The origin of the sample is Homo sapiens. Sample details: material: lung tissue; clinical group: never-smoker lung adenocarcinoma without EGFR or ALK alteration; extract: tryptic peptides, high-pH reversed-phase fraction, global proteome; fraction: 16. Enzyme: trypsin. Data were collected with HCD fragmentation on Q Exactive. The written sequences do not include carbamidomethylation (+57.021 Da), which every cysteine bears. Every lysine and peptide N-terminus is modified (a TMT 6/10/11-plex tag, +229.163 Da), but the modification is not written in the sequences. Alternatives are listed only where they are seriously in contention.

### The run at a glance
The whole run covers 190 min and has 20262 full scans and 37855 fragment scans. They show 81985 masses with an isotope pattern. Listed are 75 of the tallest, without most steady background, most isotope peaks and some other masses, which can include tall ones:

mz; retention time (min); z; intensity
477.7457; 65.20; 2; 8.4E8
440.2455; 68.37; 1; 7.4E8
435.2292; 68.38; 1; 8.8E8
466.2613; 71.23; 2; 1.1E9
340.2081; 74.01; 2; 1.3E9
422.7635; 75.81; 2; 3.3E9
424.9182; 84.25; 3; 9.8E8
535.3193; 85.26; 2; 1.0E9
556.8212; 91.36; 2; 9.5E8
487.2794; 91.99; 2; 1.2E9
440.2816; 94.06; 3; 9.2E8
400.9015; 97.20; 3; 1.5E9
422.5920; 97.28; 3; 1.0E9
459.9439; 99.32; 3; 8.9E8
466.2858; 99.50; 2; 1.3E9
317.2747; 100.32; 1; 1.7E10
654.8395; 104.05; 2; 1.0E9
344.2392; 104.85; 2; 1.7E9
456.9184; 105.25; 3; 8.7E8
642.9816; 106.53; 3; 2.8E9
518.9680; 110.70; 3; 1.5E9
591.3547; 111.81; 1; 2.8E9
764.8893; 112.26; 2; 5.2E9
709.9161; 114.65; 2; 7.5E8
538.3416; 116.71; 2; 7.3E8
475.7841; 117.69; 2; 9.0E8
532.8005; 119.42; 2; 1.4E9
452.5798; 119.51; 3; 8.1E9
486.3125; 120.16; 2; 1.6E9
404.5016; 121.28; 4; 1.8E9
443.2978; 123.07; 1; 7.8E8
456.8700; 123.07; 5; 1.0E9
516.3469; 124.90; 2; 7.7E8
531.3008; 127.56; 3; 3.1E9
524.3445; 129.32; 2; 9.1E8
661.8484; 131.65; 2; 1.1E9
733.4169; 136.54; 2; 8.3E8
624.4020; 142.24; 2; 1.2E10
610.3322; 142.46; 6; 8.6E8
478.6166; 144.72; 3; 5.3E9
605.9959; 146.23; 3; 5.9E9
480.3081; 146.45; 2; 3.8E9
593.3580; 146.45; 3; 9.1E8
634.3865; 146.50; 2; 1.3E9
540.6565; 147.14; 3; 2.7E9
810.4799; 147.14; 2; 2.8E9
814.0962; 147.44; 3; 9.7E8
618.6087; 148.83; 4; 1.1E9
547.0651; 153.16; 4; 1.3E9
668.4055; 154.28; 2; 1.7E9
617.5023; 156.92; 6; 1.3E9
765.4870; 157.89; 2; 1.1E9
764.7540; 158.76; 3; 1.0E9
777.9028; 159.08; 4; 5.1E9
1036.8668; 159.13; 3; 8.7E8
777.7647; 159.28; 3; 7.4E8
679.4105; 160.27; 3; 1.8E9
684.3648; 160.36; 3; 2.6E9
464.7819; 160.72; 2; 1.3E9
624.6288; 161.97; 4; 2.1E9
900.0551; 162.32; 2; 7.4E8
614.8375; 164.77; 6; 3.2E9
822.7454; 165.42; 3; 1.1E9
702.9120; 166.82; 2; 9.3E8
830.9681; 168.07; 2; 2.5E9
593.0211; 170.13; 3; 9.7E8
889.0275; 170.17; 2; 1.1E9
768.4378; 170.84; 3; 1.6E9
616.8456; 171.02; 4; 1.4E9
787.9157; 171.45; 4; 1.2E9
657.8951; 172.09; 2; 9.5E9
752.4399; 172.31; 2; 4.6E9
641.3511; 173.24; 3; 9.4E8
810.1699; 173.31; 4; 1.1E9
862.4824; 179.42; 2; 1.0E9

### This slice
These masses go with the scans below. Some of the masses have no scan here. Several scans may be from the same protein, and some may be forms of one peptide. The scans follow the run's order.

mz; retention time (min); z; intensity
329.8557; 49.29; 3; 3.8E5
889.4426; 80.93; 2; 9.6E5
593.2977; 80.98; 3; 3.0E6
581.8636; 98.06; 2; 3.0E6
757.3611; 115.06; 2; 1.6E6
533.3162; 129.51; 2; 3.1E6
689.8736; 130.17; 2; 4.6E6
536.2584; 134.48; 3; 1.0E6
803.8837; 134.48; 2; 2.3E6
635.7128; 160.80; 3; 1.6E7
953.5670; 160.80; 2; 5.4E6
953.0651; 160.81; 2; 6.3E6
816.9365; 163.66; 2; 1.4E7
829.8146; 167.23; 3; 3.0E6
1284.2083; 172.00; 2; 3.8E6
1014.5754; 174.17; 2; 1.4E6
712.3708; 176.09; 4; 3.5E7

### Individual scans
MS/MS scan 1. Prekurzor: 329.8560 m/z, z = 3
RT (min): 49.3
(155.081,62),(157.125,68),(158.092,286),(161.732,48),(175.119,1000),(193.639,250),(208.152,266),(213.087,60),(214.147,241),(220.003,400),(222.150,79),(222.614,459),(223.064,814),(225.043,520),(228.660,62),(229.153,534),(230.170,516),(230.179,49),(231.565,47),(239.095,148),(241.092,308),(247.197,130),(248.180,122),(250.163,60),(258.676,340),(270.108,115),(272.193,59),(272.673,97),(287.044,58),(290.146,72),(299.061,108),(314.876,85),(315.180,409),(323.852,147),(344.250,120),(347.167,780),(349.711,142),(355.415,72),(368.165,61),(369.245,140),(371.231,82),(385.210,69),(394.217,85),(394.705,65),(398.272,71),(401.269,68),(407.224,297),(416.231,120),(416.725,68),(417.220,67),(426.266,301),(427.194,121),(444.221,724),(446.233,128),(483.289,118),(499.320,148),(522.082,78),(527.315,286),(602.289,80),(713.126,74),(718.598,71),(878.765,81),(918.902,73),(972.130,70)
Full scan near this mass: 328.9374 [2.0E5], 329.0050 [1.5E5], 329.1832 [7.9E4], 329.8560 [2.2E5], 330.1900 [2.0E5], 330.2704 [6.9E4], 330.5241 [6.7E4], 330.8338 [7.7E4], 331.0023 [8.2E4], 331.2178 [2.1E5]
Best match: RGTPGDR
Confidence: very high
Next best: n/a
Assignments: 155.081 -> PG internal | 158.092 -> y1-17 | 175.119 -> y1 | 193.639 -> b1^2 | 222.150 -> b2^2 | 222.614 -> y4^2 | 230.170 -> cleaved tag | 270.108 -> PGD internal | 272.673 -> b3^2 | 290.146 -> y2 | 323.852 -> precursor-18^3 | 347.167 -> y3 | 349.711 -> b5^2 | 407.224 -> b6^2 | 426.266 -> b2-17 | 427.194 -> y4-17 | 444.221 -> y4 | 527.315 -> b3-17 | 602.289 -> y6

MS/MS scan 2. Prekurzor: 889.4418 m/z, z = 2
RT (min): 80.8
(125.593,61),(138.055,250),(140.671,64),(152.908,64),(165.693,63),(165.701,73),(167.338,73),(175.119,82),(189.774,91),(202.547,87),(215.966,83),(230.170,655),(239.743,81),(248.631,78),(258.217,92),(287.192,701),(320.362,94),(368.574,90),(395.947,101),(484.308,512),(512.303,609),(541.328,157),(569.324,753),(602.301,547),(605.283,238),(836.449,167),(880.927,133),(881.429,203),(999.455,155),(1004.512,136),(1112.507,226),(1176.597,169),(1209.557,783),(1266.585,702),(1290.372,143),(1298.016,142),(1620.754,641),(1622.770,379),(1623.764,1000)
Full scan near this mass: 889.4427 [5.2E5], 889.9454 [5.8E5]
Best match: GPQGPP(ox)GPGGEAGNQGR
Confidence: moderate
Next best: n/a
Assignments: 175.119 -> y1 | 230.170 -> cleaved tag | 287.192 -> b1 | 484.308 -> a3 | 512.303 -> b3 | 541.328 -> a4 | 569.324 -> b4 | 602.301 -> y6 | 605.283 -> y13^2 | 836.449 -> b7 | 880.927 -> precursor-17^2 | 881.429 -> precursor-17^2 M+1 | 999.455 -> y11 | 1112.507 -> y12 | 1209.557 -> y13 | 1266.585 -> y14

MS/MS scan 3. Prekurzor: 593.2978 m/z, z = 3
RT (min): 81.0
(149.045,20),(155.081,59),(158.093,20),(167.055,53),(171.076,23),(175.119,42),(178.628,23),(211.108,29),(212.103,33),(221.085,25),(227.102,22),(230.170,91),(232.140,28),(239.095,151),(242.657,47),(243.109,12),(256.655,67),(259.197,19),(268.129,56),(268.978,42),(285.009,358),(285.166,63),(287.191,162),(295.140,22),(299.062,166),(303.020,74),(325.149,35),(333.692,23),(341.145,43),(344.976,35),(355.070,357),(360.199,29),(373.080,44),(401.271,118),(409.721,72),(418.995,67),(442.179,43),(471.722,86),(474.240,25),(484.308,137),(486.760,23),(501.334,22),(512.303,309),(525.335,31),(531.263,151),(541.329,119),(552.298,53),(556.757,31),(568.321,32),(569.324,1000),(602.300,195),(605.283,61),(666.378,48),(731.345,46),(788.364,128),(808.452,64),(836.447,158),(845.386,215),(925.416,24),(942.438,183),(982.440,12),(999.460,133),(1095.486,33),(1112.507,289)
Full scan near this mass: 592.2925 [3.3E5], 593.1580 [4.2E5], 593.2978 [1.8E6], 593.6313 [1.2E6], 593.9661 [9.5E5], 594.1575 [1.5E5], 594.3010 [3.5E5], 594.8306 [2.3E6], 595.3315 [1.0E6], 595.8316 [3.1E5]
Best match: GPQGPP(ox)GPGGEAGNQGR
Confidence: high
Next best: n/a
Assignments: 155.081 -> GP internal | 158.093 -> y1-17 | 171.076 -> P(ox)G internal | 175.119 -> y1 | 211.108 -> PP(ox) internal | 212.103 -> GPG internal | 230.170 -> cleaved tag | 232.140 -> y2 | 243.109 -> NQ internal | 259.197 -> a1 | 268.129 -> GPP(ox) internal | 287.191 -> b1 | 325.149 -> GPP(ox)G internal | 341.145 -> PGGE internal | 360.199 -> y3 | 471.722 -> y10^2 | 474.240 -> y4 | 484.308 -> a3 | 512.303 -> b3 | 531.263 -> y5 | 541.329 -> a4 | 552.298 -> b4-17 | 556.757 -> y12^2 | 569.324 -> b4 | 602.300 -> y6 | 605.283 -> y13^2 | 666.378 -> b5 | 731.345 -> y7 | 788.364 -> y8 | 808.452 -> a7 | 836.447 -> b7 | 845.386 -> y9 | 925.416 -> y10-17 | 942.438 -> y10 | 982.440 -> y11-17 | 999.460 -> y11 | 1095.486 -> y12-17 | 1112.507 -> y12

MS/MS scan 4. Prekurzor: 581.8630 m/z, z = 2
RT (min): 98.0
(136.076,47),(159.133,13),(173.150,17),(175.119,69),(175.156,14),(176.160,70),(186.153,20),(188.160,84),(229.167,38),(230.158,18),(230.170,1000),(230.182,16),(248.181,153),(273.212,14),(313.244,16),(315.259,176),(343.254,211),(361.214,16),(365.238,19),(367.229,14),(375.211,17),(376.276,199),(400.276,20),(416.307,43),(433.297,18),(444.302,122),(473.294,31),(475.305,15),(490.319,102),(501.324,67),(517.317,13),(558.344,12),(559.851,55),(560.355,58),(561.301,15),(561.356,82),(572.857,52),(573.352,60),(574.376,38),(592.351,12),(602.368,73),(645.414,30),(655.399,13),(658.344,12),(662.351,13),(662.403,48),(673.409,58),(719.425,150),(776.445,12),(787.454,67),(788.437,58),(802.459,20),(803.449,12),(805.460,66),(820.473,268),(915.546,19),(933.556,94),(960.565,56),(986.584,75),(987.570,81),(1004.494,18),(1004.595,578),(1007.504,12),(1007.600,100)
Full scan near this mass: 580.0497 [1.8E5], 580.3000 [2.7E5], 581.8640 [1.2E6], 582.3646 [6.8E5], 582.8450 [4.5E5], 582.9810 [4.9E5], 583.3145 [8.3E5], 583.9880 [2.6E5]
Best match: LTGTANK
Confidence: very high
Next best: n/a
Assignments: 230.170 -> cleaved tag | 315.259 -> a1 | 343.254 -> b1 | 376.276 -> y1 | 416.307 -> a2 | 444.302 -> b2 | 473.294 -> y2-17 | 490.319 -> y2 | 501.324 -> b3 | 561.356 -> y3 | 572.857 -> precursor-18^2 | 573.352 -> precursor-17^2 | 574.376 -> a4 | 602.368 -> b4 | 645.414 -> a5 | 655.399 -> b5-18 | 662.403 -> y4 | 673.409 -> b5 | 719.425 -> y5 | 787.454 -> b6 | 802.459 -> y6-18 | 803.449 -> y6-17 | 820.473 -> y6

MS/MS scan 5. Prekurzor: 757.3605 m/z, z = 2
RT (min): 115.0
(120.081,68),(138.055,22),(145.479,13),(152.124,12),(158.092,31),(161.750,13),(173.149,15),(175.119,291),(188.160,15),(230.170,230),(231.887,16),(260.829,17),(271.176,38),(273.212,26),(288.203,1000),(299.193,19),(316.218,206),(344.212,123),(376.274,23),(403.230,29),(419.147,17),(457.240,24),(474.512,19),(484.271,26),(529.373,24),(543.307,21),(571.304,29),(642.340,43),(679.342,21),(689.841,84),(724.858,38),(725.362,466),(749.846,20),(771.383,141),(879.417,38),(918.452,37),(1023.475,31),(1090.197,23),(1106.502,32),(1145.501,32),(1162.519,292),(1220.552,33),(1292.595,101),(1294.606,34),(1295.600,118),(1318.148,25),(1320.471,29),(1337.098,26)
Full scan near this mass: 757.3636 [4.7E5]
Best match: NM(ox)GSAEFEDIR
Confidence: very high
Next best: n/a
Assignments: 120.081 -> F immonium | 158.092 -> y1-17 | 175.119 -> y1 | 230.170 -> cleaved tag | 271.176 -> y2-17 | 288.203 -> y2 | 316.218 -> a1 | 344.212 -> b1 | 403.230 -> y3 | 484.271 -> b3-64 | 571.304 -> b4-64 | 642.340 -> b5-64 | 679.342 -> y5 | 725.362 -> precursor-64^2 | 771.383 -> b6-64 | 879.417 -> y7 | 918.452 -> b7-64 | 1023.475 -> y9 | 1162.519 -> b9-64

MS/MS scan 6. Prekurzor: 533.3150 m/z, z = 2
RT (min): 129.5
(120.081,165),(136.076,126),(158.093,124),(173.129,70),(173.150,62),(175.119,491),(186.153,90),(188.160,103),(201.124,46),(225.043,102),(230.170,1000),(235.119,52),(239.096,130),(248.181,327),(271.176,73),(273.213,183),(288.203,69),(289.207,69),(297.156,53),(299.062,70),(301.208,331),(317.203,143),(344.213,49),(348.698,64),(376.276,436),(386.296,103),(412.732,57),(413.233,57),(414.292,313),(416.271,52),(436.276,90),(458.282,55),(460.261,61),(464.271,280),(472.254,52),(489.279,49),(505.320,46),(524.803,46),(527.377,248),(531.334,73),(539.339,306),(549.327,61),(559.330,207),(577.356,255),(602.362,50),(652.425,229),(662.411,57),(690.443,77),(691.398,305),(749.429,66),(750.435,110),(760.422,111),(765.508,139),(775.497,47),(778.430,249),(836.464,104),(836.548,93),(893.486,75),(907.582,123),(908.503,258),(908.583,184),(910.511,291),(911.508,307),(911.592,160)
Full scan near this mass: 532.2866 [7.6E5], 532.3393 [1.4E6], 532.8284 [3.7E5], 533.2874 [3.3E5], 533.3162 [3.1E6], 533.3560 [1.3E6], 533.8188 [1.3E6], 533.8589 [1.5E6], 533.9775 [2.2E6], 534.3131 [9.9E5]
Best match: SFINSIR
Confidence: very high
Next best: n/a
Assignments: 120.081 -> F immonium | 158.093 -> y1-17 | 175.119 -> y1 | 230.170 -> cleaved tag | 271.176 -> y2-17 | 288.203 -> y2 | 289.207 -> a1 | 317.203 -> b1 | 436.276 -> a2 | 464.271 -> b2 | 472.254 -> y4-17 | 489.279 -> y4 | 524.803 -> precursor-17^2 | 577.356 -> b3 | 602.362 -> y5 | 691.398 -> b4 | 749.429 -> y6 | 750.435 -> a5 | 760.422 -> b5-18 | 778.430 -> b5

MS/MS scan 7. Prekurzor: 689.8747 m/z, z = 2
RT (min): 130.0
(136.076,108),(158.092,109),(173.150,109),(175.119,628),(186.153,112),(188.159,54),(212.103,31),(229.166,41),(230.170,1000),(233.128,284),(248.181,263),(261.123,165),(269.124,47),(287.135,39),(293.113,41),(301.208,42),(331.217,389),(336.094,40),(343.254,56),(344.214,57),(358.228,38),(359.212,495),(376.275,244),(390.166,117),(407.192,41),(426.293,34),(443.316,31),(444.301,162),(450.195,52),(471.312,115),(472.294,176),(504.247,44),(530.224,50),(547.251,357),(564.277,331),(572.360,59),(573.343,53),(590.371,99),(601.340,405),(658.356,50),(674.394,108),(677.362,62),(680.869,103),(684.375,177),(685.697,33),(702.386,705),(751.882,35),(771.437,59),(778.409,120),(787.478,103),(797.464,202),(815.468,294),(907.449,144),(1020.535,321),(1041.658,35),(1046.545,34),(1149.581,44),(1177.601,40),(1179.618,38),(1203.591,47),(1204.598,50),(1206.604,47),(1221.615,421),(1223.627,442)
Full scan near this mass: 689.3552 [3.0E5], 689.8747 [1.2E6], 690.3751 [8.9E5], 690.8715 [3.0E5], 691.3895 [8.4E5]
Best match: EIETIPYER
Confidence: very high
Next best: n/a
Assignments: 136.076 -> Y immonium | 158.092 -> y1-17 | 175.119 -> y1 | 230.170 -> cleaved tag | 233.128 -> PY-28 internal | 261.123 -> PY internal | 287.135 -> y2-17 | 293.113 -> YE internal | 331.217 -> a1 | 359.212 -> b1 | 390.166 -> PYE internal | 444.301 -> a2 | 450.195 -> y3-17 | 472.294 -> b2 | 547.251 -> y4-17 | 564.277 -> y4 | 573.343 -> a3 | 601.340 -> b3 | 674.394 -> a4 | 677.362 -> y5 | 680.869 -> precursor-18^2 | 684.375 -> b4-18 | 702.386 -> b4 | 778.409 -> y6 | 787.478 -> a5 | 797.464 -> b5-18 | 815.468 -> b5 | 907.449 -> y7 | 1020.535 -> y8

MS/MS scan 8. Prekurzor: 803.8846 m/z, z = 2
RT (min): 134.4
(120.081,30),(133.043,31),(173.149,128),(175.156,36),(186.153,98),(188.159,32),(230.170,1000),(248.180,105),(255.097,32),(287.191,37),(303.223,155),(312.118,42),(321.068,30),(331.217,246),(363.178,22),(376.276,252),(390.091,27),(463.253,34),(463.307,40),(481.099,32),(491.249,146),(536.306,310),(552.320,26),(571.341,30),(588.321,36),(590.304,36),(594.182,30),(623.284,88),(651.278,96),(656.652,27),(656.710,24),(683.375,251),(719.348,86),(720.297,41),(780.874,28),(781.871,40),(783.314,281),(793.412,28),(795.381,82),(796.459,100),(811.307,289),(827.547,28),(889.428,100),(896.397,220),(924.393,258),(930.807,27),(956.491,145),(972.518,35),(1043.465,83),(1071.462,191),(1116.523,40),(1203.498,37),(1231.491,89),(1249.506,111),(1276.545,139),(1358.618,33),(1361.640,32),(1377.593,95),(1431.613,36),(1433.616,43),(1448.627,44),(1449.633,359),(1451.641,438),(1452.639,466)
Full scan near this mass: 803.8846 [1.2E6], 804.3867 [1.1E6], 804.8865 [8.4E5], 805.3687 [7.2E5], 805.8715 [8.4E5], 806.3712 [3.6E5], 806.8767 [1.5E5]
Best match: TCCCLFCK
Confidence: very high
Next best: n/a
Assignments: 120.081 -> F immonium | 133.043 -> C(cam) immonium | 230.170 -> cleaved tag | 303.223 -> a1 | 331.217 -> b1 | 376.276 -> y1 | 463.253 -> a2 | 481.099 -> CCC internal | 491.249 -> b2 | 536.306 -> y2 | 594.182 -> CCCL internal | 623.284 -> a3 | 651.278 -> b3 | 683.375 -> y3 | 783.314 -> a4 | 796.459 -> y4 | 811.307 -> b4 | 896.397 -> a5 | 924.393 -> b5 | 956.491 -> y5 | 1043.465 -> a6 | 1071.462 -> b6 | 1116.523 -> y6 | 1203.498 -> a7 | 1231.491 -> b7 | 1276.545 -> y7

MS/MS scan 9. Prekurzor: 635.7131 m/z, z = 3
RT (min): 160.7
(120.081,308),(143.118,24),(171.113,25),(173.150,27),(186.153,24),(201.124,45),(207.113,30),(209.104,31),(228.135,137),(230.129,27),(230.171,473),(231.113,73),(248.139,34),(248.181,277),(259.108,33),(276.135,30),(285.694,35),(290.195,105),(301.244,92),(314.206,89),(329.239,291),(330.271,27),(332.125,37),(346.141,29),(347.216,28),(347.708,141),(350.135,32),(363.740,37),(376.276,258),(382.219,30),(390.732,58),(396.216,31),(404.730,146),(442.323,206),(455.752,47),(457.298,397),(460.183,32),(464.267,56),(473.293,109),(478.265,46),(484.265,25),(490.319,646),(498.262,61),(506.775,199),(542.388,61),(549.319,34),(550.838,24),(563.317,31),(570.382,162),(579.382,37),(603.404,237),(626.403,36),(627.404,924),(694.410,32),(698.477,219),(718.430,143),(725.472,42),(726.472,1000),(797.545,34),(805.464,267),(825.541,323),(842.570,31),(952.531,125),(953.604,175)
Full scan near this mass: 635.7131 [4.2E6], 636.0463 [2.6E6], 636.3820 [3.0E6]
Best match: VQIGVVQFSDINK
Confidence: very high
Next best: n/a
Assignments: 120.081 -> F immonium | 143.118 -> IG-28 internal | 171.113 -> IG internal | 228.135 -> VQ internal | 230.171 -> cleaved tag | 248.139 -> QF-28 internal | 276.135 -> QF internal | 301.244 -> a1 | 329.239 -> b1 | 332.125 -> FSD-18 internal | 350.135 -> FSD internal | 376.276 -> y1 | 457.298 -> b2 | 473.293 -> y2-17 | 490.319 -> y2 | 542.388 -> a3 | 570.382 -> b3 | 603.404 -> y3 | 627.404 -> b4 | 698.477 -> a5 | 718.430 -> y4 | 726.472 -> b5 | 797.545 -> a6 | 805.464 -> y5 | 825.541 -> b6 | 952.531 -> y6 | 953.604 -> b7

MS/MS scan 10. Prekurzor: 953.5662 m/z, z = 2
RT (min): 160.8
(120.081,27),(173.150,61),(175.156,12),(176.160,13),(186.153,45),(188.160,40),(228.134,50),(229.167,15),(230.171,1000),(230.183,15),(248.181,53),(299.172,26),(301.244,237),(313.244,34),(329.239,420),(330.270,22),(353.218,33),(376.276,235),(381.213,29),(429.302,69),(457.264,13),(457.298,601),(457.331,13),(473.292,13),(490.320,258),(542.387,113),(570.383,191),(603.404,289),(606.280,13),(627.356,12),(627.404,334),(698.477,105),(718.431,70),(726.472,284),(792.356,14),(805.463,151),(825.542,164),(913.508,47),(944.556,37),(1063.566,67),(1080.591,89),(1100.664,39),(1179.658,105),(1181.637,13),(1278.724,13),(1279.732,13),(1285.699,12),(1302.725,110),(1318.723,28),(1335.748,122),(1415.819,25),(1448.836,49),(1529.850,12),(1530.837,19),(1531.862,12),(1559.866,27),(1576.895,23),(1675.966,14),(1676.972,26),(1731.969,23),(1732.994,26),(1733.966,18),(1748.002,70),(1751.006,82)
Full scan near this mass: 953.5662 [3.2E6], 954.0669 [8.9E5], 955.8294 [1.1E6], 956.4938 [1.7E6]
Best match: VQIGVVQFSDINK as its M+1 isotope
Confidence: very high
Next best: n/a
Assignments: 120.081 -> F immonium | 228.134 -> VQ internal | 230.171 -> cleaved tag | 299.172 -> QIG internal | 301.244 -> a1 | 329.239 -> b1 | 376.276 -> y1 | 429.302 -> a2 | 457.298 -> b2 | 473.292 -> y2-17 | 490.320 -> y2 | 542.387 -> a3 | 570.383 -> b3 | 603.404 -> y3 | 627.404 -> b4 | 698.477 -> a5 | 718.431 -> y4 | 726.472 -> b5 | 805.463 -> y5 | 825.542 -> b6 | 944.556 -> precursor-17^2 | 1063.566 -> y7-17 | 1080.591 -> y7 | 1100.664 -> b8 | 1179.658 -> y8 | 1278.724 -> y9 | 1279.732 -> y9 M+1 | 1285.699 -> b10-17 | 1302.725 -> b10 | 1318.723 -> y10-17 | 1335.748 -> y10 | 1415.819 -> b11 | 1448.836 -> y11 | 1529.850 -> b12 | 1559.866 -> y12-17 | 1576.895 -> y12

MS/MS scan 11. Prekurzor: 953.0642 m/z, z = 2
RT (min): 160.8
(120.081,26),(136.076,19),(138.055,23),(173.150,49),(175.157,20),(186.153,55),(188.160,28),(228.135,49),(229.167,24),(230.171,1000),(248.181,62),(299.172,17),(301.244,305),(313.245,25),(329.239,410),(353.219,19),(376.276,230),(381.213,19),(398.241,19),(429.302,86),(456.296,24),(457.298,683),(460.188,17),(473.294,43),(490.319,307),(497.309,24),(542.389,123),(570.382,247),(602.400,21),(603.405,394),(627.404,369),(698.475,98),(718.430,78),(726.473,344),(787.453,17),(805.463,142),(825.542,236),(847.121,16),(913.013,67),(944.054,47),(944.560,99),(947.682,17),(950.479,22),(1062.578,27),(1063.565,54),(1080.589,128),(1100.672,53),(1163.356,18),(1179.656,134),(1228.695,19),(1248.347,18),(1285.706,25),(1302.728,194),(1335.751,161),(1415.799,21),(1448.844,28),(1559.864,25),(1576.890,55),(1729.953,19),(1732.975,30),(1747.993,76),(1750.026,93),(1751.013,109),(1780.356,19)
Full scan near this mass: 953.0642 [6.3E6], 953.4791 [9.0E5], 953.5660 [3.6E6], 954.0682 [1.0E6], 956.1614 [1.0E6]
The same neutral mass as scan 9, at another charge and at about the same time. Shared peaks include that scan's b4, b5, b6, y1, y2, y3, y4 and y5.
Best match: VQIGVVQFSDINK
Confidence: very high
Next best: n/a
Assignments: 120.081 -> F immonium | 228.135 -> VQ internal | 230.171 -> cleaved tag | 299.172 -> QIG internal | 301.244 -> a1 | 329.239 -> b1 | 376.276 -> y1 | 398.241 -> QIGV internal | 429.302 -> a2 | 457.298 -> b2 | 473.294 -> y2-17 | 490.319 -> y2 | 542.389 -> a3 | 570.382 -> b3 | 603.405 -> y3 | 627.404 -> b4 | 698.475 -> a5 | 718.430 -> y4 | 726.473 -> b5 | 787.453 -> y5-18 | 805.463 -> y5 | 825.542 -> b6 | 944.054 -> precursor-18^2 | 944.560 -> precursor-17^2 | 1062.578 -> y7-18 | 1063.565 -> y7-17 | 1080.589 -> y7 | 1100.672 -> b8 | 1179.656 -> y8 | 1285.706 -> b10-17 | 1302.728 -> b10 | 1335.751 -> y10 | 1415.799 -> b11 | 1448.844 -> y11 | 1559.864 -> y12-17 | 1576.890 -> y12

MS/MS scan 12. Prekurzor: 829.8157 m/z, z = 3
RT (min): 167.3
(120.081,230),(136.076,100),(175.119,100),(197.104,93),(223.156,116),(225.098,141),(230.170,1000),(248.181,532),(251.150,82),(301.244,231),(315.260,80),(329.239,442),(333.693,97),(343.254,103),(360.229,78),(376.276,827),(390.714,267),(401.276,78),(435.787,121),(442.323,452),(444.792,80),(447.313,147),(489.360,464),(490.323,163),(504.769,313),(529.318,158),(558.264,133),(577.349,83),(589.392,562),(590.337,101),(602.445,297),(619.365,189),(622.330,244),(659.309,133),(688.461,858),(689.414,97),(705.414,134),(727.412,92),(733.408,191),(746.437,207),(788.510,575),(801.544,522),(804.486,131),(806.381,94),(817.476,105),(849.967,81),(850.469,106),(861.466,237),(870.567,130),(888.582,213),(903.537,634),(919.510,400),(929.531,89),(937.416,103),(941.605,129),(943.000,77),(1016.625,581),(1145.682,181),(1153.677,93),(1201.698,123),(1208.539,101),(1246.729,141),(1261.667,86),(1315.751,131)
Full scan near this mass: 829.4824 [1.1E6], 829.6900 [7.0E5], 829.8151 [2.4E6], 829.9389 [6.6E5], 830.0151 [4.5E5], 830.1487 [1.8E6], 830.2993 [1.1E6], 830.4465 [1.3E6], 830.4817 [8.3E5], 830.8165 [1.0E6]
Best match: VIFVISAGETSHLDGEILK as its M+1 isotope
Confidence: very high
Next best: n/a
Assignments: 120.081 -> F immonium | 197.104 -> SH-28 internal | 223.156 -> HL-28 internal | 225.098 -> SH internal | 230.170 -> cleaved tag | 251.150 -> HL internal | 301.244 -> a1 | 329.239 -> b1 | 360.229 -> IFV internal | 376.276 -> y1 | 442.323 -> b2 | 489.360 -> y2 | 577.349 -> y8^2 | 589.392 -> b3 | 602.445 -> y3 | 688.461 -> b4 | 788.510 -> y5 | 801.544 -> b5 | 849.967 -> b14^2 | 850.469 -> b14^2 M+1 | 870.567 -> b6-18 | 888.582 -> b6 | 903.537 -> y6 | 941.605 -> b7-18 | 943.000 -> b16^2 | 1145.682 -> b9 | 1153.677 -> y8 | 1246.729 -> b10 | 1315.751 -> b11-18

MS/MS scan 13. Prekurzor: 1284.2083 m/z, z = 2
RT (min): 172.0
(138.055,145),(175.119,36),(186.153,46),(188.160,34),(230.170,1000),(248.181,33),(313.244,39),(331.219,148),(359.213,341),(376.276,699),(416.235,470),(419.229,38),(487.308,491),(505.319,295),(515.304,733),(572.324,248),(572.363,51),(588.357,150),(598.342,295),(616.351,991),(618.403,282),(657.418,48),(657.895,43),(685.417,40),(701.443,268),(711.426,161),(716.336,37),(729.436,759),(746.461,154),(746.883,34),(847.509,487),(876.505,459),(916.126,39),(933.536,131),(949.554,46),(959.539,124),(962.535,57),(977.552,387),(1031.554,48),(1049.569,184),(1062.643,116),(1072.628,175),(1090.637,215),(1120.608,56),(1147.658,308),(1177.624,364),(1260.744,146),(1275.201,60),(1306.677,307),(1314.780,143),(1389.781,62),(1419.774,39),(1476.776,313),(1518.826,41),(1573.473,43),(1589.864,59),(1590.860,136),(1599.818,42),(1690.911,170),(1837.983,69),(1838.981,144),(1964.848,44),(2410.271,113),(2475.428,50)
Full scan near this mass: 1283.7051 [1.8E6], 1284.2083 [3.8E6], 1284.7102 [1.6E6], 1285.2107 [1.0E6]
Best match: EGVTIFTLGIEGASDTQLEK as its M+1 isotope
Confidence: very high
Next best: n/a
Assignments: 230.170 -> cleaved tag | 331.219 -> a1 | 359.213 -> b1 | 376.276 -> y1 | 416.235 -> b2 | 419.229 -> FTLG internal | 487.308 -> a3 | 505.319 -> y2 | 515.304 -> b3 | 588.357 -> a4 | 598.342 -> b4-18 | 616.351 -> b4 | 618.403 -> y3 | 701.443 -> a5 | 711.426 -> b5-18 | 729.436 -> b5 | 746.461 -> y4 | 847.509 -> y5 | 876.505 -> b6 | 949.554 -> a7 | 959.539 -> b7-18 | 962.535 -> y6 | 977.552 -> b7 | 1031.554 -> y7-18 | 1049.569 -> y7 | 1062.643 -> a8 | 1072.628 -> b8-18 | 1090.637 -> b8 | 1120.608 -> y8 | 1147.658 -> b9 | 1177.624 -> y9 | 1260.744 -> b10 | 1275.201 -> precursor-17^2 | 1306.677 -> y10 | 1389.781 -> b11 | 1476.776 -> y12 | 1589.864 -> y13 | 1590.860 -> y13 M+1 | 1690.911 -> y14 | 1837.983 -> y15 | 1838.981 -> y15 M+1

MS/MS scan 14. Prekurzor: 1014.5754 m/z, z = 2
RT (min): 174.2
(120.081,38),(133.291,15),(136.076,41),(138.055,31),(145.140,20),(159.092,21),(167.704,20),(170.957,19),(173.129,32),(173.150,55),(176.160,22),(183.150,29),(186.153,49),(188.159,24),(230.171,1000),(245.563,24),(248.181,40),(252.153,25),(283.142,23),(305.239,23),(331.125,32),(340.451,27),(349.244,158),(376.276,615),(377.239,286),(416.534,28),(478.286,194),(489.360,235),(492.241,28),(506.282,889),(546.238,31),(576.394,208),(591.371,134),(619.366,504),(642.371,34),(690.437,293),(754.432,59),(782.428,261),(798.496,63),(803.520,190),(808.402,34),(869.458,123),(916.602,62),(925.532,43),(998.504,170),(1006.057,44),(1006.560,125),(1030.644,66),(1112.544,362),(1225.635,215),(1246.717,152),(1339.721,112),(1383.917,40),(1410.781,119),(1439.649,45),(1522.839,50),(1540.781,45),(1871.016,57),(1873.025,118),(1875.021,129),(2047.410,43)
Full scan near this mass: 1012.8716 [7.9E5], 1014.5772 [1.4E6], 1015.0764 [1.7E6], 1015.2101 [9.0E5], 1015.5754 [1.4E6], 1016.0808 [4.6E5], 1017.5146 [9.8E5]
Best match: FEIYSENILNSLK
Confidence: very high
Next best: n/a
Assignments: 120.081 -> F immonium | 136.076 -> Y immonium | 230.171 -> cleaved tag | 331.125 -> SEN internal | 349.244 -> a1 | 376.276 -> y1 | 377.239 -> b1 | 478.286 -> a2 | 489.360 -> y2 | 506.282 -> b2 | 576.394 -> y3 | 591.371 -> a3 | 619.366 -> b3 | 690.437 -> y4 | 754.432 -> a4 | 782.428 -> b4 | 803.520 -> y5 | 869.458 -> b5 | 916.602 -> y6 | 998.504 -> b6 | 1006.057 -> precursor-17^2 | 1030.644 -> y7 | 1112.544 -> b7 | 1225.635 -> b8 | 1246.717 -> y9

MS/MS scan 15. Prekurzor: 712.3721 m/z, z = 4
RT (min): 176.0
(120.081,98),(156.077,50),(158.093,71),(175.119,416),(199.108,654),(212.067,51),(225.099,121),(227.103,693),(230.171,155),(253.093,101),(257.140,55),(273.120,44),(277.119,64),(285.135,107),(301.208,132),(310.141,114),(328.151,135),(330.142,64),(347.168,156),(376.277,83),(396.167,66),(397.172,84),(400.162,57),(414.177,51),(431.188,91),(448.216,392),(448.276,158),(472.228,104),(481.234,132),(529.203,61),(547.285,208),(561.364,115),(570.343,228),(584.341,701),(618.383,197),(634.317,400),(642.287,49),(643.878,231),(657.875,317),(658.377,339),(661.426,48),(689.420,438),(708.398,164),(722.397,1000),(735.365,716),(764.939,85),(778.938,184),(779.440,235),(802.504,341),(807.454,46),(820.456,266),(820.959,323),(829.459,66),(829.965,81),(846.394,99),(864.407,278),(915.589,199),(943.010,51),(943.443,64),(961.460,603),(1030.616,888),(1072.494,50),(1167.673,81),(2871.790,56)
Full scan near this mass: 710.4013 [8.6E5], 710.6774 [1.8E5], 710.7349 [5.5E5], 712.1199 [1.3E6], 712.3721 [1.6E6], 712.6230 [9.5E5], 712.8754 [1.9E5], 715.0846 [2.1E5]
Best match: AFLGALLDHFEITPEPETSVTGDR as its M+2 isotope
Confidence: very high
Next best: n/a
Assignments: 120.081 -> F immonium | 158.093 -> y1-17 | 175.119 -> y1 | 199.108 -> TP internal | 225.099 -> DH-28 internal | 227.103 -> PE internal | 230.171 -> cleaved tag | 253.093 -> DH internal | 257.140 -> HF-28 internal | 273.120 -> y2-17 | 277.119 -> FE internal | 285.135 -> HF internal | 301.208 -> b1 | 310.141 -> TPE-18 internal | 328.151 -> TPE internal | 330.142 -> y3-17 | 347.168 -> y3 | 396.167 -> HFE-18 internal | 400.162 -> DHF internal | 414.177 -> HFE internal | 431.188 -> y4-17 | 448.216 -> y4 | 448.276 -> b2 | 472.228 -> y9-18^2 | 481.234 -> y9^2 | 529.203 -> DHFE internal | 547.285 -> y5 | 561.364 -> b3 | 584.341 -> b9^2 | 618.383 -> b4 | 634.317 -> y6 | 657.875 -> b10^2 | 658.377 -> b10^2 M+1 | 661.426 -> a5 | 689.420 -> b5 | 722.397 -> b11^2 | 735.365 -> y7 | 778.938 -> b12^2 | 779.440 -> b12^2 M+1 | 802.504 -> b6 | 820.456 -> b13-18^2 | 820.959 -> b13-18^2 M+1 | 829.459 -> b13^2 | 829.965 -> b13^2 M+1 | 846.394 -> y8-18 | 864.407 -> y8 | 915.589 -> b7 | 943.443 -> y9-18 | 961.460 -> y9 | 1030.616 -> b8 | 1072.494 -> y10-18 | 1167.673 -> b9

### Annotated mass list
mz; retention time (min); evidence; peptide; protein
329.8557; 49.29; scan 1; RGTPGDR; COL6A6
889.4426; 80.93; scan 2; GPQGPP(ox)GPGGEAGNQGR (uncertain); COL6A6, if the peptide is right
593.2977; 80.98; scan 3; GPQGPP(ox)GPGGEAGNQGR; COL6A6
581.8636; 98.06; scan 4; LTGTANK; PARP1
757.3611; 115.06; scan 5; NM(ox)GSAEFEDIR; COL6A6
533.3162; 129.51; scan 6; SFINSIR; COL6A6
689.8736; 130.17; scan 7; EIETIPYER; COL6A6
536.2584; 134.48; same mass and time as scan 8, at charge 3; TCCCLFCK; COL6A6
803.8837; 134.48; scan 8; TCCCLFCK; COL6A6
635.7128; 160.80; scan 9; VQIGVVQFSDINK; COL6A6
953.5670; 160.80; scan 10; VQIGVVQFSDINK as its M+1 isotope; COL6A6
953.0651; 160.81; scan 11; VQIGVVQFSDINK; COL6A6
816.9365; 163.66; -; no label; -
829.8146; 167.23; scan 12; VIFVISAGETSHLDGEILK as its M+1 isotope; COL6A6
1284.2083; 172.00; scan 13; EGVTIFTLGIEGASDTQLEK as its M+1 isotope; COL6A6
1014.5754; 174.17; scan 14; FEIYSENILNSLK; COL6A6
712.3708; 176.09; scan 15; AFLGALLDHFEITPEPETSVTGDR as its M+2 isotope; COL6A6

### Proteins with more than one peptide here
- Scans 1, 3, 5, 6, 7, 8, 9, 10, 11, 12, 13, 14 and 15: 11 peptides of Collagen alpha-6(VI) chain (COL6A6, A6NMZ7). These scans cover residues 358-377, 659-671, 1254-1266, 1382-1389, 1496-1502, 1603-1619, 1827-1835, 1975-2009, 2084-2102 and 2161-2167 of its 2263 residues. Scan 2 may belong here too.